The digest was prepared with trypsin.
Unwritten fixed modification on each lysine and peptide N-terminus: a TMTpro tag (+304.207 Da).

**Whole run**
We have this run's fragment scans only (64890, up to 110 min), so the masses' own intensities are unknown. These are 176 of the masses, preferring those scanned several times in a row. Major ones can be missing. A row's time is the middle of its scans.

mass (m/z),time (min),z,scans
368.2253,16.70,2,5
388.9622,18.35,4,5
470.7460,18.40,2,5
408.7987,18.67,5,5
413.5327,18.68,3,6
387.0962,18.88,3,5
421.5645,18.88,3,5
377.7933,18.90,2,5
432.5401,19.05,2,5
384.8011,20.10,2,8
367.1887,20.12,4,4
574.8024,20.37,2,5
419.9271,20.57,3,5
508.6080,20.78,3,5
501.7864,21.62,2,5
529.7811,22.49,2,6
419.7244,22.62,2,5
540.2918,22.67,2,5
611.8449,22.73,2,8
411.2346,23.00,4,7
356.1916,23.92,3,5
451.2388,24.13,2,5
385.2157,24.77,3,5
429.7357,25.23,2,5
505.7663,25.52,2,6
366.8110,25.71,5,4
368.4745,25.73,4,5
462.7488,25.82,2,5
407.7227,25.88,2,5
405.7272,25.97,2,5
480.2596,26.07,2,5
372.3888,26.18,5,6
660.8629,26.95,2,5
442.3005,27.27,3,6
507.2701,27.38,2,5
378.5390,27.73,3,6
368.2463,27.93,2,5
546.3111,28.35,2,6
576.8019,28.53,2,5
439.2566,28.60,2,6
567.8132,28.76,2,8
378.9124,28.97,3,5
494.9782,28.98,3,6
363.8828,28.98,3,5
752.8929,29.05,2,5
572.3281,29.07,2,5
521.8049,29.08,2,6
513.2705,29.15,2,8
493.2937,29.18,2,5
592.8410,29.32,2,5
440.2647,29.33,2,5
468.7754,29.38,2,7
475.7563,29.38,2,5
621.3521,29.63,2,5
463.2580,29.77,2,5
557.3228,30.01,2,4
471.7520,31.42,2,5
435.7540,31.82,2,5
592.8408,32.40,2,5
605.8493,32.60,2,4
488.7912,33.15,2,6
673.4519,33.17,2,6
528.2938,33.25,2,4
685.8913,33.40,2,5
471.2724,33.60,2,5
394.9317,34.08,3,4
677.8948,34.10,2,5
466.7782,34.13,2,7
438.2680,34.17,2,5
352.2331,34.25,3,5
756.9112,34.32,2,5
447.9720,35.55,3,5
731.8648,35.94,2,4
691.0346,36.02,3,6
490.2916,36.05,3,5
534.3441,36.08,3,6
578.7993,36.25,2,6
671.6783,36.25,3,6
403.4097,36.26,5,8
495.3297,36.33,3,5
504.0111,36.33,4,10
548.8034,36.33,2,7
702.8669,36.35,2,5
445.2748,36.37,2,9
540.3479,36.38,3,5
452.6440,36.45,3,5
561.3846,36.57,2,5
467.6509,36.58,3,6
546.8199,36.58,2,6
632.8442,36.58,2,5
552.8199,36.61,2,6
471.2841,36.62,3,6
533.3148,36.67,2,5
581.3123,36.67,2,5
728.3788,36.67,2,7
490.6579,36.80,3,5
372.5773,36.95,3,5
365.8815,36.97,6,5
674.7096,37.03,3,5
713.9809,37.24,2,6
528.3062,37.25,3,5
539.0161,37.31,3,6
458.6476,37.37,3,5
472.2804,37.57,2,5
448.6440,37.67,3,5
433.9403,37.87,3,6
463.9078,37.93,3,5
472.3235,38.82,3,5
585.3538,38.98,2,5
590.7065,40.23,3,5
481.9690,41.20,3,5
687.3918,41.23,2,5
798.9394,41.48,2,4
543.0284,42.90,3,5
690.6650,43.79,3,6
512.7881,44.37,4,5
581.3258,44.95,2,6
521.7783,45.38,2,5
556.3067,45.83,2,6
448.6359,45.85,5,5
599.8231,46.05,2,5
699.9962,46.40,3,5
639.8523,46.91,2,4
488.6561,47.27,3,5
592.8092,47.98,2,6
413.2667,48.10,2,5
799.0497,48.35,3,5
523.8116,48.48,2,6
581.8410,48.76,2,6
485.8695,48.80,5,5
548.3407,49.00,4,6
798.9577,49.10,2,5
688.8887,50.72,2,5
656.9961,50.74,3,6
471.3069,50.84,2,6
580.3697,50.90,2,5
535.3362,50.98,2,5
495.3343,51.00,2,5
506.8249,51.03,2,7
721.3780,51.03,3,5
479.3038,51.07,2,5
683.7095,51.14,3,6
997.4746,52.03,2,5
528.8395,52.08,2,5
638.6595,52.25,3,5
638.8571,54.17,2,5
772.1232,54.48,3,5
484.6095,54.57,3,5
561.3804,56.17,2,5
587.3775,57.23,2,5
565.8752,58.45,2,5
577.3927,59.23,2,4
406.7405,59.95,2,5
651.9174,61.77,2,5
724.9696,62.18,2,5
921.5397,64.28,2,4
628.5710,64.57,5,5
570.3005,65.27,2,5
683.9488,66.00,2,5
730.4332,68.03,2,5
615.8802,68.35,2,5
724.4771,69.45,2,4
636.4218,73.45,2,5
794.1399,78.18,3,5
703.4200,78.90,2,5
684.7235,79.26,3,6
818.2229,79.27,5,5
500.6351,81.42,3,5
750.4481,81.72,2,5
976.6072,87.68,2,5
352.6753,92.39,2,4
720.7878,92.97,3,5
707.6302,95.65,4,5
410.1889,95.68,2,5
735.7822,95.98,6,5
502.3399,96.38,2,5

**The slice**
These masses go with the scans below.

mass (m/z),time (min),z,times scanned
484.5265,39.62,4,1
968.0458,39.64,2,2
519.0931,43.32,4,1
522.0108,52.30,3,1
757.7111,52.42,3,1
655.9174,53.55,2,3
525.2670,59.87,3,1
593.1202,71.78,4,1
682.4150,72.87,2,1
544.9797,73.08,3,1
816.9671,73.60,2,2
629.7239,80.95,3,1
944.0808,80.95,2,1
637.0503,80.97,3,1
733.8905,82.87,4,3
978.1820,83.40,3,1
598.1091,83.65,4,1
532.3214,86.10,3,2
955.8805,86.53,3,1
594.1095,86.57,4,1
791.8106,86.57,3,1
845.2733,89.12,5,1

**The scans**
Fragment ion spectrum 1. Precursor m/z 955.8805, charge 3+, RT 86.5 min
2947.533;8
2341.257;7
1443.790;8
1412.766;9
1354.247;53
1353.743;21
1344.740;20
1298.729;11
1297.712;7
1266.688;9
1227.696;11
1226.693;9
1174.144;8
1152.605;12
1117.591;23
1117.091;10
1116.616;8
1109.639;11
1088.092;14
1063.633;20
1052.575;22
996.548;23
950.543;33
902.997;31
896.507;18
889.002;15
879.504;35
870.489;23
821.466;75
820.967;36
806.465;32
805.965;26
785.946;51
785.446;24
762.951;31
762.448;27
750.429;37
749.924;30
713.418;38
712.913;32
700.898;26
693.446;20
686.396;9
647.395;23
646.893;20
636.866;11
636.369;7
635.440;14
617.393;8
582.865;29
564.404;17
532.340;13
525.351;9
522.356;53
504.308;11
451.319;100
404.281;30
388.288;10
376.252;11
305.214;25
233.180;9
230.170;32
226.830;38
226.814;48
Peak identities:
y1	451.319
y2	564.404
y3	693.446
y6	996.548
y7	1109.639
b1	376.252
b2	504.308
b3	617.393
b4++	525.351
b5++	582.865
b6++	646.893
b10-NH3++	870.489
intact tag	305.214
b6++ 13C	647.395
Likeliest peptide: AQLKDQMVSFLTSDEIK 0.99

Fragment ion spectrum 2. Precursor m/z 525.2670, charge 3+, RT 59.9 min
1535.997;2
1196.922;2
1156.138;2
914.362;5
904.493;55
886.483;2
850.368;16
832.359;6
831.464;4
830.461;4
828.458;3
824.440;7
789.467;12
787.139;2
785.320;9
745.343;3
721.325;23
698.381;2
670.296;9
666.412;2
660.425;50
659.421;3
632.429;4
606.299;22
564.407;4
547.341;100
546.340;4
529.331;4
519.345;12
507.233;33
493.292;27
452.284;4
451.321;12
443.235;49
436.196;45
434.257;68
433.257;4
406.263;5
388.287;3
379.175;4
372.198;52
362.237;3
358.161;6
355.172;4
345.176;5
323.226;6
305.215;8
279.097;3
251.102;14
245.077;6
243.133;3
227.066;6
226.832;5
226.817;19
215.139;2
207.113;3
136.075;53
Peak identities:
y3	379.175
y4	436.196
y5	507.233
y6	670.296
y7	785.320
y8	914.362
b1	434.257
b2	547.341
b3	660.425
b4	789.467
b5	904.493
y4-CH4SO	372.198
y5-CH4SO	443.235
y6-CH4SO	606.299
y7-CH4SO	721.325
y8-CH4SO	850.368
b2-H2O	529.331
b5-H2O	886.483
a1	406.263
a2	519.345
a3	632.429
internal-LE-CO	215.139
internal-ED-H2O	227.066
internal-LE	243.133
internal-ED	245.077
internal-DY-CO	251.102
internal-DY	279.097
internal-LED	358.161
imm Y	136.075
intact tag	305.215
Likeliest peptide: EILEDYAGGM(ox)R 0.99

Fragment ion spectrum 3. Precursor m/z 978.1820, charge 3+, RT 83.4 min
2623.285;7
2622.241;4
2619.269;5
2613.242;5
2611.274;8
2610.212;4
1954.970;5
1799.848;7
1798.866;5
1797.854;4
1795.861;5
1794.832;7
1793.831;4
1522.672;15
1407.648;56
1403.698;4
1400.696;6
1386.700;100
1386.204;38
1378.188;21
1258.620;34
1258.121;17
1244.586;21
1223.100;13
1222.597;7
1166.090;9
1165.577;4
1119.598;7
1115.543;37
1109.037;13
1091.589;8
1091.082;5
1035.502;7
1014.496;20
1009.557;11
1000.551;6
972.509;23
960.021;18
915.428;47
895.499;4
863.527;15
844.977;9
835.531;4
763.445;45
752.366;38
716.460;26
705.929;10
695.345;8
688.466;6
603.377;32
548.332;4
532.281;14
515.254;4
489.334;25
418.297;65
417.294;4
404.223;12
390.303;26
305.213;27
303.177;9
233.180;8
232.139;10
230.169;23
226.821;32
Peak identities:
y2	232.139
y3	303.177
y4	404.223
y5	532.281
y6	695.345
y7	752.366
y8	915.428
y9	1014.496
y10	1115.543
y11	1244.586
y12	1407.648
y13	1522.672
y14	1954.970
y15++	1035.502
y16++	1109.037
y17++	1165.577
y18++	1222.597
y19++	1258.121
b1	418.297
b2	489.334
b3	603.377
b4	716.460
b5	863.527
b7++	705.929
b8++	763.445
b9++	844.977
b11++	960.021
b12++	1009.557
b13++	1091.082
b14++	1119.598
y5-NH3	515.254
b12-H2O++	1000.551
a1	390.303
a4	688.466
a5	835.531
parent-NH3+++	972.509
internal-DK	548.332
intact tag	305.213
b13++ 13C	1091.589
y18++ 13C	1223.100
y19++ 13C	1258.620
Likeliest peptide: IANLFDKDYETVYGYQTAGR 0.99

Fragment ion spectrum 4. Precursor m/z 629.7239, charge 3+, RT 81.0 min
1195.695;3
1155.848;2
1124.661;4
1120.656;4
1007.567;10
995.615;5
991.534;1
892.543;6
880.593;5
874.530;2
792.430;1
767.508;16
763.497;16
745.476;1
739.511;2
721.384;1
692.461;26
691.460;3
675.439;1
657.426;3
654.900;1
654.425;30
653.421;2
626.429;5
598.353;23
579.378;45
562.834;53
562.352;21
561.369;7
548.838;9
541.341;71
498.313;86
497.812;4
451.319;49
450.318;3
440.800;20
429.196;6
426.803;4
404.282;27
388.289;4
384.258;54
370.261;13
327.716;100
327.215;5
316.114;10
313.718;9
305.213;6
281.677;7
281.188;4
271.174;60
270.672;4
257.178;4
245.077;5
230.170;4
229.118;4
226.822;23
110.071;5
Peak identities:
y1	451.319
y2	579.378
y3	692.461
y4	763.497
y5	892.543
y6	1007.567
y7	1120.656
b1	404.282
b2	541.341
b2++	271.174
b3	654.425
b3++	327.716
b4	767.508
b4++	384.258
b5	880.593
b5++	440.800
b6	995.615
b6++	498.313
b7	1124.661
b7++	562.834
b8	1195.695
b8++	598.353
b9++	654.900
y2-H2O	561.369
y2-NH3	562.352
y2-NH3++	281.677
y3-NH3	675.439
y5-H2O	874.530
a3	626.429
a4	739.511
internal-LD	229.118
internal-DE	245.077
internal-DEA	316.114
internal-LDEA	429.196
imm H	110.071
intact tag	305.213
Likeliest peptide: VHLLLDEALQK 0.99

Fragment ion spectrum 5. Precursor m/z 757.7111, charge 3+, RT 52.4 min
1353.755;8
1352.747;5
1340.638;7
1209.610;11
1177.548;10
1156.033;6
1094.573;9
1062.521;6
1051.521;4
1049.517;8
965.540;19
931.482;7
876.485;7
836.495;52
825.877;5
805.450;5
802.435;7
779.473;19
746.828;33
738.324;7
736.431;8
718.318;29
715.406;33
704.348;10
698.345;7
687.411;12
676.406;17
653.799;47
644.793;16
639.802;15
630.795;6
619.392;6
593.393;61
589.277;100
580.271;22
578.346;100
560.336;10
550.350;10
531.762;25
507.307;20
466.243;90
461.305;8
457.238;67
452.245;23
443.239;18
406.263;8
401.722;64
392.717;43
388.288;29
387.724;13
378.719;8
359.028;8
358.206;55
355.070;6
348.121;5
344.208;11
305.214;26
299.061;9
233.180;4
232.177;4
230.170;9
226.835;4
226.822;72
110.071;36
Peak identities:
y3	593.393
y4	779.473
y5	836.495
y6	965.540
y7	1094.573
y8	1209.610
y9	1340.638
b1	406.263
b2	507.307
b3	578.346
b4	715.406
b4++	358.206
b5	802.435
b5++	401.722
b6	931.482
b6++	466.243
b7	1062.521
b7++	531.762
b8	1177.548
b8++	589.277
b9++	653.799
b10++	718.318
b11++	746.828
b3-H2O	560.336
b5-H2O++	392.717
b6-H2O++	457.238
b8-H2O++	580.271
b9-H2O++	644.793
a3	550.350
a4	687.411
internal-SEM	348.121
internal-WK	619.392
internal-GWK	676.406
internal-EGWK	805.450
imm H	110.071
intact tag	305.214
Likeliest peptide: TTAHSEMDEEGWKAA 0.99

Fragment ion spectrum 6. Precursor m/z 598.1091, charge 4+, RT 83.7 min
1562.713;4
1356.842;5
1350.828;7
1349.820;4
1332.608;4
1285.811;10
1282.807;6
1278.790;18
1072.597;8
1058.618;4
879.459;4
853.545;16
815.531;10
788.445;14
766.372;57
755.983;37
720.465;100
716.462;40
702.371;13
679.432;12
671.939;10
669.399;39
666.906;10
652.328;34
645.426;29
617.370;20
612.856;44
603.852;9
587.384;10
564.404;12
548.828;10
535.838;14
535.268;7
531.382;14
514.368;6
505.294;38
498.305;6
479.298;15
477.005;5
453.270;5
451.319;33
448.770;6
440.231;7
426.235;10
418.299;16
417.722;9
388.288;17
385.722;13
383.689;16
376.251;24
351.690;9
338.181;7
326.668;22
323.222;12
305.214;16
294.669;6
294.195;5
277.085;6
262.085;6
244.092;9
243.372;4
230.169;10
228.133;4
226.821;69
Peak identities:
y4	514.368
y7	853.545
y9++	671.939
y10++	720.465
y11++	755.983
b1	376.251
b2	505.294
b3	652.328
b4	766.372
b5	879.459
b4-CH4SO	702.371
internal-PLEL	453.270
internal-PGK	587.384
intact tag	305.214
Likeliest peptide: AEM(ox)NIAPGKPLELLLR 0.99

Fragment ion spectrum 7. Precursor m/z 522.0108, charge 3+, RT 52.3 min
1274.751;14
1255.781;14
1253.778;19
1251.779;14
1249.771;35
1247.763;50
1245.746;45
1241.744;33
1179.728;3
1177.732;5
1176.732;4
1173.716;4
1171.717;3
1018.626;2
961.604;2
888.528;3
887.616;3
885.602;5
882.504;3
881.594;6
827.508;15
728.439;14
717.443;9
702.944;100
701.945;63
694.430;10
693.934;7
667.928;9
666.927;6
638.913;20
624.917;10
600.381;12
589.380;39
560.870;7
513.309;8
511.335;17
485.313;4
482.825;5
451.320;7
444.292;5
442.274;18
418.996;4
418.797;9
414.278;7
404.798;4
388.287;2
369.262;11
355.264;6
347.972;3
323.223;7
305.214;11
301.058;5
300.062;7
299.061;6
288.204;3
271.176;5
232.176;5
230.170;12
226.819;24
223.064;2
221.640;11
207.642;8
Peak identities:
y2	288.204
y4	444.292
y6	600.381
y7	728.439
y8	827.508
b1++	369.262
b2++	418.797
b3++	482.825
b4++	511.335
b5++	560.870
b6++	589.380
b7++	638.913
y2-NH3	271.176
intact tag	305.214
Likeliest peptide: KVQGVGVLR 0.99

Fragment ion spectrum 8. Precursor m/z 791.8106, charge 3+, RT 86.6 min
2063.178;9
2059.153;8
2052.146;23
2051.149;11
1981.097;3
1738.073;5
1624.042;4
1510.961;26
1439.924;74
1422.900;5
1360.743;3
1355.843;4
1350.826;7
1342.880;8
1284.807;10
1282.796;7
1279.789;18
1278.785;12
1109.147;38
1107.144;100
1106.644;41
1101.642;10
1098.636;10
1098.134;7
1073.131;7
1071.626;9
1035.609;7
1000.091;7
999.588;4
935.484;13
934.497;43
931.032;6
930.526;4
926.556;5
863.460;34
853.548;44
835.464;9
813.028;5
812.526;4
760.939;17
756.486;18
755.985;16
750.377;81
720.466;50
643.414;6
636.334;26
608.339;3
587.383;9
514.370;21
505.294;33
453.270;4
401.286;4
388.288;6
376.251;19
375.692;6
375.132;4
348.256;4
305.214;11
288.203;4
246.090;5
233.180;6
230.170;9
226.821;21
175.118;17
Compared with scan 6, the neutral mass is about 16.00 Da lighter. Shared peaks include that scan's b1, b2, y4, y7, y10++ and y11++. Moved by the same mass: scan 6's b3 to 636.334, b4 to 750.377, b5 to 863.460.
Peak identities:
y1	175.118
y2	288.203
y3	401.286
y4	514.370
y5	643.414
y7	853.548
y9	1342.880
y10	1439.924
y10++	720.466
y11	1510.961
y11++	755.985
y12	1624.042
y12++	812.526
y13	1738.073
y15++	999.588
b1	376.251
b2	505.294
b3	636.334
b4	750.377
b5	863.460
b6	934.497
b9++	760.939
b12++	930.526
y10-NH3	1422.900
y14-NH3++	926.556
a1	348.256
a3	608.339
a5	835.464
internal-MN	246.090
internal-EMN	375.132
internal-PLEL	453.270
internal-PGK	587.383
intact tag	305.214
y11++ 13C	756.486
y12++ 13C	813.028
b12++ 13C	931.032
y15++ 13C	1000.091
Likeliest peptide: AEMNIAPGKPLELLLR 0.99

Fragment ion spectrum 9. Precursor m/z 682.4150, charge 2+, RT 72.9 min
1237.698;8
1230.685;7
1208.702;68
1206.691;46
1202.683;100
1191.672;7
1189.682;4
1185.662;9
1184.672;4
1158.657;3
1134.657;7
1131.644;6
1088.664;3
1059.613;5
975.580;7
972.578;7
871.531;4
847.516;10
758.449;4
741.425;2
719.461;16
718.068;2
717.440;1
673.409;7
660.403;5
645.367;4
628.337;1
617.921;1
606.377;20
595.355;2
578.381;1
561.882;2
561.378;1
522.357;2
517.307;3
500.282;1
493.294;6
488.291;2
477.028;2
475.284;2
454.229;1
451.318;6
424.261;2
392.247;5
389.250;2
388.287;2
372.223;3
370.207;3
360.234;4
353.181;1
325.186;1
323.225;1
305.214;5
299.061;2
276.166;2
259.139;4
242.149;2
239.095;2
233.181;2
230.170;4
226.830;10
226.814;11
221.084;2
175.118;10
Peak identities:
y1	175.118
y2	276.166
y3	389.250
y4	517.307
y5	645.367
y6	758.449
y7	871.531
y8	972.578
b1	392.247
b2	493.294
b3	606.377
b4	719.461
b5	847.516
b6	975.580
b7	1088.664
y2-NH3	259.139
y3-NH3	372.223
y4-NH3	500.282
y5-NH3	628.337
y6-NH3	741.425
b2-H2O	475.284
a3	578.381
parent-H2O++	673.409
internal-LQQ	370.207
intact tag	305.214
Likeliest peptide: STLLQQLTR 0.99

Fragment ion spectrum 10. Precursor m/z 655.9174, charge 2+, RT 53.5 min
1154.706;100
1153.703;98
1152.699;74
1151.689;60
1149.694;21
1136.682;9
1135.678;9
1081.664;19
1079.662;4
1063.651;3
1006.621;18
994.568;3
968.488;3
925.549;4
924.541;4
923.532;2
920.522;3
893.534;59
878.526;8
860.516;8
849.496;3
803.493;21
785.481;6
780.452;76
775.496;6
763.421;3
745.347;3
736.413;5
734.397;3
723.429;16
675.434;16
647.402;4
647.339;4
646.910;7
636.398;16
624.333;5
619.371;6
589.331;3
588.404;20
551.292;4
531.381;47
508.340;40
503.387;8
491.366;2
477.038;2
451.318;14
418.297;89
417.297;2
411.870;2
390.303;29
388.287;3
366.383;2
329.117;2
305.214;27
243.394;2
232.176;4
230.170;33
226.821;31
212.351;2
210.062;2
Peak identities:
y1	451.318
y2	508.340
y3	636.398
y4	723.429
y5	780.452
y6	893.534
b1	418.297
b2	531.381
b3	588.404
b4	675.434
b5	803.493
b6	860.516
y3-NH3	619.371
y5-NH3	763.421
b5-H2O	785.481
a1	390.303
a2	503.387
a5	775.496
parent-H2O++	646.910
parent-NH3++	647.402
intact tag	305.214
Likeliest peptide: LIGSQGK 0.99

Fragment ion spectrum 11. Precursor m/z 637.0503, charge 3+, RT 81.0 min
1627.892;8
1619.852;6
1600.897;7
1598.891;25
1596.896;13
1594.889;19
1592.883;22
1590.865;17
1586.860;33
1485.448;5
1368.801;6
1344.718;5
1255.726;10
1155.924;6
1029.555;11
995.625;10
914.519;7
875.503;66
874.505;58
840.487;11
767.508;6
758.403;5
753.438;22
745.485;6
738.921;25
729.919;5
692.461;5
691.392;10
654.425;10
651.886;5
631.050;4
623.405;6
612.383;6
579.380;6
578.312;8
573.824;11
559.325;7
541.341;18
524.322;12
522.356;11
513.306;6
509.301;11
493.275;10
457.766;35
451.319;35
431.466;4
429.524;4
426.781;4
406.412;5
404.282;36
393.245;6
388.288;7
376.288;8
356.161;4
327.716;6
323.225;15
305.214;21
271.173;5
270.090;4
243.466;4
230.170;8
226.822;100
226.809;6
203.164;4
Compared with scan 4, the neutral mass is about 21.98 Da heavier. The peaks in common include that scan's b2++, b3, b3++, b4, b6, y1, y2 and y3. Shifted by that mass, divided by the ion's charge: that scan's b7++ to 573.824, y5 to 914.519, y6 to 1029.555.
Peak identities:
y1	451.319
y2	579.380
y3	692.461
y5	914.519
y5++	457.766
y6	1029.555
y8	1255.726
y9	1368.801
y10++	753.438
b1	404.282
b2	541.341
b2++	271.173
b3	654.425
b3++	327.716
b4	767.508
b6	995.625
b7++	573.824
b10++	729.919
y4-H2O	745.485
a1	376.288
parent-H2O+++	631.050
intact tag	305.214
Likeliest peptide: VHLLLDEALQK + a sodium ion in place of a proton (+21.982 Da) (site open) 0.90

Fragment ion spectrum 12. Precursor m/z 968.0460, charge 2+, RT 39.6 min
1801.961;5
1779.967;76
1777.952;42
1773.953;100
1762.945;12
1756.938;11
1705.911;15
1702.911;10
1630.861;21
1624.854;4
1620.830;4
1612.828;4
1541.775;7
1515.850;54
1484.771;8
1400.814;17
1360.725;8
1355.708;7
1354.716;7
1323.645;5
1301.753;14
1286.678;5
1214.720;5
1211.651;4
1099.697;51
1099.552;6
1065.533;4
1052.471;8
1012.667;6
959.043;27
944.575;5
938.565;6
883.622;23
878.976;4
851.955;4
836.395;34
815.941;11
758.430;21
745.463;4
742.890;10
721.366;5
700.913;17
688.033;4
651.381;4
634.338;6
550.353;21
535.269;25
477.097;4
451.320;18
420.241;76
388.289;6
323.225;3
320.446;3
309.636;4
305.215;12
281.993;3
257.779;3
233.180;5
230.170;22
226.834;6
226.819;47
Peak identities:
y1	451.320
y2	883.622
y3	1012.667
y4	1099.697
y4++	550.353
y5	1214.720
y6	1301.753
y6++	651.381
y7	1400.814
y7++	700.913
y8	1515.850
y8++	758.430
b1	420.241
b2	535.269
b3	634.338
b4	721.366
b5	836.395
b7	1052.471
b8	1484.771
b8++	742.890
parent-H2O++	959.043
intact tag	305.215
Likeliest peptide: N(deam)DVSDSEKK 0.99

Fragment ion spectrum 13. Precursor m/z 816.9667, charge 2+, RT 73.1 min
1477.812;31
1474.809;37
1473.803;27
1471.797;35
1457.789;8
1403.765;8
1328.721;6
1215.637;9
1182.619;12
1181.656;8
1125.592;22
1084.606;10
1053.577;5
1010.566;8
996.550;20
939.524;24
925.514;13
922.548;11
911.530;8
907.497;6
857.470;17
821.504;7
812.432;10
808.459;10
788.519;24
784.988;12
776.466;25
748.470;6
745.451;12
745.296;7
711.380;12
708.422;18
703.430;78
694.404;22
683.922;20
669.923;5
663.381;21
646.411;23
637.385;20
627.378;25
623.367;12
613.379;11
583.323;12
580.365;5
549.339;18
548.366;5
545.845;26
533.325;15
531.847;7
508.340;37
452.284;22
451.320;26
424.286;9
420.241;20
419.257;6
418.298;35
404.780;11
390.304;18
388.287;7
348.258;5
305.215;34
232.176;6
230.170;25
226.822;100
Peak identities:
y1	451.320
y2	580.365
y3	637.385
y4	708.422
y5	821.504
y6	922.548
y8	1181.656
b1	452.284
b2	583.323
b3	711.380
b4	812.432
b5	925.514
b6	996.550
b7	1053.577
b8	1182.619
b5-H2O	907.497
a1	424.286
parent-NH3++	808.459
intact tag	305.215
Likeliest peptide: FMQTLAGEK 0.99

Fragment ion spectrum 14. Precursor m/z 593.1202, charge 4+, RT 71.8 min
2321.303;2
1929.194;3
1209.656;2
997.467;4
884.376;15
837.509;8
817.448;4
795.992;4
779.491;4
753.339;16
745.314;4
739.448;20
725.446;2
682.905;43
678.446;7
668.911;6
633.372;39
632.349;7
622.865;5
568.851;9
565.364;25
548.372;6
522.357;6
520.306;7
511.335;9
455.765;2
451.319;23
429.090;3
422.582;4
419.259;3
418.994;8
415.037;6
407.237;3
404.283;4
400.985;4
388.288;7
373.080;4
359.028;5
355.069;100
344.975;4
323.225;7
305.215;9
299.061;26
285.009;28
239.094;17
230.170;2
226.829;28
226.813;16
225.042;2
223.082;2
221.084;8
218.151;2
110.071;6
Peak identities:
y1	451.319
y2	565.364
y3	678.446
y4	779.491
b1	404.283
b4++	511.335
b5++	568.851
b6++	633.372
b7++	682.905
b8++	739.448
b9++	795.992
b10-H2O++	837.509
intact tag	305.215
Likeliest peptide: VQGKDEVILTLNK 0.99

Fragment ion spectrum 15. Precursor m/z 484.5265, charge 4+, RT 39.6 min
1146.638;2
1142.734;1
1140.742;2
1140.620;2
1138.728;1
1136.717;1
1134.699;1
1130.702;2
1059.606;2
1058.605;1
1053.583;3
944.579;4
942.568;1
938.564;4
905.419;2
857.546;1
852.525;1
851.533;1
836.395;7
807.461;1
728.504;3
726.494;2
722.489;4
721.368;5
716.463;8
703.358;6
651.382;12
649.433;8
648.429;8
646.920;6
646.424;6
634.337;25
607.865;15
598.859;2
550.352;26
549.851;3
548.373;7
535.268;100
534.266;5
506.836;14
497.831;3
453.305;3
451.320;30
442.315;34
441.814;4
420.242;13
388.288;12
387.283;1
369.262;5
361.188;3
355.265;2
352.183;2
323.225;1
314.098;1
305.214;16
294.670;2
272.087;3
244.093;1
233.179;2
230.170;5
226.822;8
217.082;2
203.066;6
The same neutral mass as scan 12, in a different charge state and at about the same time. Shared peaks include scan 12's b1, b2, b3, b4, b5, y1, y4++ and y6++.
Peak identities:
y1	451.320
y2++	442.315
y3++	506.836
y4++	550.352
y5++	607.865
y6++	651.382
b1	420.242
b2	535.268
b3	634.337
b4	721.368
b5	836.395
y3-H2O++	497.831
y5-H2O++	598.859
b4-H2O	703.358
b6-H2O	905.419
internal-SD	203.066
internal-SE	217.082
intact tag	305.214
Likeliest peptide: N(deam)DVSDSEKK 0.99

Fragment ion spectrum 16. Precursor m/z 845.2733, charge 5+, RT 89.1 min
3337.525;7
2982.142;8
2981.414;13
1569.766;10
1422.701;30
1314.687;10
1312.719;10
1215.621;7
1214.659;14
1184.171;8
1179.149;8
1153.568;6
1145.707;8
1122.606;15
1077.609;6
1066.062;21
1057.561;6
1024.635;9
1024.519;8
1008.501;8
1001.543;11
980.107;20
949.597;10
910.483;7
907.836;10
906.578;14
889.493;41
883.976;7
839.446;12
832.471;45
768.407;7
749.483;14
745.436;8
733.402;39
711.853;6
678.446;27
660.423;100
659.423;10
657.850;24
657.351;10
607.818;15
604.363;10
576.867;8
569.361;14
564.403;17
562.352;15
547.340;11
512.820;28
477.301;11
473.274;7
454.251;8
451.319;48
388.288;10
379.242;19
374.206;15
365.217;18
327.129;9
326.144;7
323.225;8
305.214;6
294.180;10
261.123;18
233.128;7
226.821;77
Peak identities: no ion series assigned
Likeliest peptide: no confident match
Some peaks fit a peptide that may have been co-isolated: ELLPPVALLEKFPATENAANTVAHAR, charge 4, m/z 845.98; its peaks: y4 454.251, b2 547.340, b3 660.423, y7 768.407, y8 839.446, y9 910.483, b7 1024.635, y11 1153.568, y14 1422.701

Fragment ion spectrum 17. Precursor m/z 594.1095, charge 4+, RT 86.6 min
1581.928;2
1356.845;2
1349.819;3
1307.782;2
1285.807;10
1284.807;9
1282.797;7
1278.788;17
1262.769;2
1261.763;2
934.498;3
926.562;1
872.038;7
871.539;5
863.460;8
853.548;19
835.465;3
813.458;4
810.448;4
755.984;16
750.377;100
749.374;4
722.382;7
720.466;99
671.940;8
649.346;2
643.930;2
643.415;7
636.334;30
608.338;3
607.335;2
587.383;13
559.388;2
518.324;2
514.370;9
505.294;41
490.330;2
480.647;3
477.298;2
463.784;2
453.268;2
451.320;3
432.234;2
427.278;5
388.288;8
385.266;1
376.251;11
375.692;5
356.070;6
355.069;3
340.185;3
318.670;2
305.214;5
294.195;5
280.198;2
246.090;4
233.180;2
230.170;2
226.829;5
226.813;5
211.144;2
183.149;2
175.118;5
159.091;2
Same neutral mass as scan 8, at another charge and at about the same time. Shared peaks include scan 8's b5, b6, y1, y4, y5, y7, y10++ and y11++.
Peak identities:
y1	175.118
y4	514.370
y5	643.415
y7	853.548
y7++	427.278
y9++	671.940
y10++	720.466
y10+++	480.647
y11++	755.984
b1	376.251
b2	505.294
b3	636.334
b4	750.377
b5	863.460
b6	934.498
y14-NH3++	926.562
a2	477.298
a3	608.338
a4	722.382
a5	835.465
internal-PL-CO	183.149
internal-PL	211.144
internal-MN	246.090
internal-PLE	340.185
internal-PLEL	453.268
internal-GK	490.330
internal-PGK	587.383
intact tag	305.214
Likeliest peptide: AEMNIAPGKPLELLLR 0.99

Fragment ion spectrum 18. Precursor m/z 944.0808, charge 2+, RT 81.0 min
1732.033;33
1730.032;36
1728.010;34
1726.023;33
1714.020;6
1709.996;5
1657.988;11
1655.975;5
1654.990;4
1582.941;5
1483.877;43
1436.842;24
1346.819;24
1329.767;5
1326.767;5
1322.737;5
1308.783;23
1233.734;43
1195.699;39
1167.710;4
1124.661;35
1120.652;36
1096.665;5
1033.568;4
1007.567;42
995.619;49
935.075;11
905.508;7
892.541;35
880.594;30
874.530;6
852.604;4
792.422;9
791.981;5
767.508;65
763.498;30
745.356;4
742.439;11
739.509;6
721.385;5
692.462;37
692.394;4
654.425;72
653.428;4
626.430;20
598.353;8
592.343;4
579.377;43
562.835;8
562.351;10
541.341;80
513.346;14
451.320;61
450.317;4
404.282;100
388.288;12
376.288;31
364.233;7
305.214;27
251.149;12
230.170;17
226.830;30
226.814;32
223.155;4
The same neutral mass as scan 4, at another charge and at about the same time. Shared peaks include that scan's b8++, y1, y2, y3, y4, y5, y6 and y7.
Peak identities:
y1	451.320
y2	579.377
y3	692.462
y4	763.498
y5	892.541
y6	1007.567
y7	1120.652
y8	1233.734
y9	1346.819
y10	1483.877
y10++	742.439
b1	404.282
b2	541.341
b3	654.425
b4	767.508
b5	880.594
b6	995.619
b7	1124.661
b7++	562.835
b8	1195.699
b8++	598.353
b9	1308.783
b10	1436.842
y2-NH3	562.351
y5-H2O	874.530
a1	376.288
a2	513.346
a3	626.430
a4	739.509
a7	1096.665
a8	1167.710
parent-H2O++	935.075
internal-HL-CO	223.155
internal-HL	251.149
internal-HLL	364.233
intact tag	305.214
Likeliest peptide: VHLLLDEALQK 0.99

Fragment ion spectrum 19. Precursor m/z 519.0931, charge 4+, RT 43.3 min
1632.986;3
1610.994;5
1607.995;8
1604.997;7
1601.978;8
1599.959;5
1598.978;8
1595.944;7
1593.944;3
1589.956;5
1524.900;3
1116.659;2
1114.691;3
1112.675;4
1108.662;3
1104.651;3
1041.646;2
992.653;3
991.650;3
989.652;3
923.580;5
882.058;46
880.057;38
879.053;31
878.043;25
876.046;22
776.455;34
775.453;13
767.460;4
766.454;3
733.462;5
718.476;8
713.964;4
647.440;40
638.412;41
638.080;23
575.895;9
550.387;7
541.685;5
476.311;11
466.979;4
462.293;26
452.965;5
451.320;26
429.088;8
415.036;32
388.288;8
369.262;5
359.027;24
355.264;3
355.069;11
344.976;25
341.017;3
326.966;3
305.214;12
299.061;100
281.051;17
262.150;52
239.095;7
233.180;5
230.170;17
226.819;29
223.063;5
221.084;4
Peak identities:
y1	451.320
y2	550.387
y3	647.440
y4	718.476
y5++	575.895
b1++	369.262
b3	923.580
b3++	462.293
b5++	713.964
b5+++	476.311
b7+++	541.685
intact tag	305.214
Likeliest peptide: KADKAPVK 0.99

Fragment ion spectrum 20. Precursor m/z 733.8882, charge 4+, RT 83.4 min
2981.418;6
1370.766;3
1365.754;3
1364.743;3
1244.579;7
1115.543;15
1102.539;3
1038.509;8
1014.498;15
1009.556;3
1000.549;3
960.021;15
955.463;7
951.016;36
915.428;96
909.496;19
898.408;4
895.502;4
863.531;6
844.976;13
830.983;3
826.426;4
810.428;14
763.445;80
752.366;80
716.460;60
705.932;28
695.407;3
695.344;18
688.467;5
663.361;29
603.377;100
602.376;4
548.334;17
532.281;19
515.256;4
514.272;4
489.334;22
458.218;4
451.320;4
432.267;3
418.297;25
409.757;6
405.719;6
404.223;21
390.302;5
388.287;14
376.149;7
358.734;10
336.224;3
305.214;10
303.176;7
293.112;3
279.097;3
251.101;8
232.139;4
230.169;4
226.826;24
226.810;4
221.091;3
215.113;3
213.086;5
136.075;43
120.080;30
Same neutral mass as scan 3, at another charge and at about the same time. The peaks in common include scan 3's y4, y5, y6, y7, y8, y9, y10 and y11.
Peak identities:
y2	232.139
y3	303.176
y4	404.223
y5	532.281
y6	695.344
y7	752.366
y8	915.428
y8++	458.218
y9	1014.498
y10	1115.543
y11	1244.579
b1	418.297
b2	489.334
b3	603.377
b4	716.460
b5	863.531
b7++	705.932
b8++	763.445
b9++	844.976
b10++	909.496
b11++	960.021
b12++	1009.556
y2-NH3	215.113
y5-H2O	514.272
y5-NH3	515.256
y8-NH3	898.408
b11-H2O++	951.016
b12-H2O++	1000.549
a1	390.302
a4	688.467
internal-YG	221.091
internal-DY-CO	251.101
internal-DY	279.097
internal-YE	293.112
internal-DK	548.334
internal-DKD	663.361
internal-FDK	695.407
internal-FDKD	810.428
internal-DKDY	826.426
imm F	120.080
imm Y	136.075
intact tag	305.214
Likeliest peptide: IANLFDKDYETVYGYQTAGR 0.99

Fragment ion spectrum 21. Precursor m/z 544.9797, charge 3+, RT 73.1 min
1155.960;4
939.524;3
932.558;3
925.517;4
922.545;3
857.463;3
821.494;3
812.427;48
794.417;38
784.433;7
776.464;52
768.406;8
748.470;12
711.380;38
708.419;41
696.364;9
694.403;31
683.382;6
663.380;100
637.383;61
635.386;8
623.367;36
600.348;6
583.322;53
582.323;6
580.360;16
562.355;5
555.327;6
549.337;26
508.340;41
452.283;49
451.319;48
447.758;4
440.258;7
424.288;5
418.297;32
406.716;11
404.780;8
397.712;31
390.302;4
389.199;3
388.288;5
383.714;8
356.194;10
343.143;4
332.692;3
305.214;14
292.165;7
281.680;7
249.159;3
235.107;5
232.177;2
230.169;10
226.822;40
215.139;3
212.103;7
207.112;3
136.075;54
Same neutral mass as scan 13, in a different charge state and at about the same time. Recurring here: scan 13's b3, b4, b5, y1, y2, y3, y4 and y6.
Peak identities:
y1	451.319
y2	580.360
y3	637.383
y4	708.419
y6	922.545
b1	452.283
b2	583.322
b3	711.380
b4	812.427
b5	925.517
y2-H2O	562.355
y2-H2O++	281.680
y8-H2O++	582.323
b4-H2O	794.417
a1	424.288
a2	555.327
a3	683.382
a4	784.433
internal-TL	215.139
intact tag	305.214
Likeliest peptide: FMQTLAGEK 0.99

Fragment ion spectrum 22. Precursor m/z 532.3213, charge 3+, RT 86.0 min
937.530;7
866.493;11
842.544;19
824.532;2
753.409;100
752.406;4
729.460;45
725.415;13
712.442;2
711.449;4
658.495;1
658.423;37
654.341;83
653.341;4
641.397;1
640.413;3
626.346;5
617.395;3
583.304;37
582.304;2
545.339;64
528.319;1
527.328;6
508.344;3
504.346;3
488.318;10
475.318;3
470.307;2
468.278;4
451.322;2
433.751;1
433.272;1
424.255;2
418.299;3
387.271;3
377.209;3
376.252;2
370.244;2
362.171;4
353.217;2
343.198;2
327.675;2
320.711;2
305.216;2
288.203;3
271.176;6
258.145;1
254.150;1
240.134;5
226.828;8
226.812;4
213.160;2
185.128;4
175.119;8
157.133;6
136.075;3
Peak identities:
y1	175.119
y2	288.203
y3	387.271
y4	488.318
y5	545.339
y6	658.423
y7	729.460
y8	842.544
b1	468.278
b2	583.304
b3	654.341
b4	753.409
b5	866.493
b6	937.530
y2-NH3	271.176
y3-NH3	370.244
y4-H2O	470.307
y5-H2O	527.328
y6-H2O	640.413
y6-NH3	641.397
y6-H2O++	320.711
y7-H2O	711.449
y8-H2O	824.532
a3	626.346
a4	725.415
internal-IA-CO	157.133
internal-IA	185.128
internal-VI	213.160
internal-GTV-H2O	240.134
internal-GTV	258.145
internal-ALGT	343.198
imm Y	136.075
intact tag	305.216
Likeliest peptide: YDAVIALGTVIR 0.99

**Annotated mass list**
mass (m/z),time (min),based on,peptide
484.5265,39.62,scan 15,N(deam)DVSDSEKK
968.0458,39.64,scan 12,N(deam)DVSDSEKK
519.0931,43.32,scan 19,KADKAPVK
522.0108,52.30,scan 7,KVQGVGVLR
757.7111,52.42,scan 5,TTAHSEMDEEGWKAA
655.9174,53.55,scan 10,LIGSQGK
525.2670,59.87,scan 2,EILEDYAGGM(ox)R
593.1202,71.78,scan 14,VQGKDEVILTLNK
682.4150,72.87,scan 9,STLLQQLTR
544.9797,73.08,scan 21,FMQTLAGEK
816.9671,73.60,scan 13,FMQTLAGEK
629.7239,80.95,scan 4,VHLLLDEALQK
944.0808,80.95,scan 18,VHLLLDEALQK
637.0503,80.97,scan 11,VHLLLDEALQK + a sodium ion in place of a proton (+21.982 Da) (site open)
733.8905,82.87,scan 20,IANLFDKDYETVYGYQTAGR
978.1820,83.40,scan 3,IANLFDKDYETVYGYQTAGR
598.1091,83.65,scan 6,AEM(ox)NIAPGKPLELLLR
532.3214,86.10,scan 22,YDAVIALGTVIR
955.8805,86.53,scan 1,AQLKDQMVSFLTSDEIK
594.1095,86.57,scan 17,AEMNIAPGKPLELLLR
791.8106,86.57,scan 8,AEMNIAPGKPLELLLR
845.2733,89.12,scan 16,no label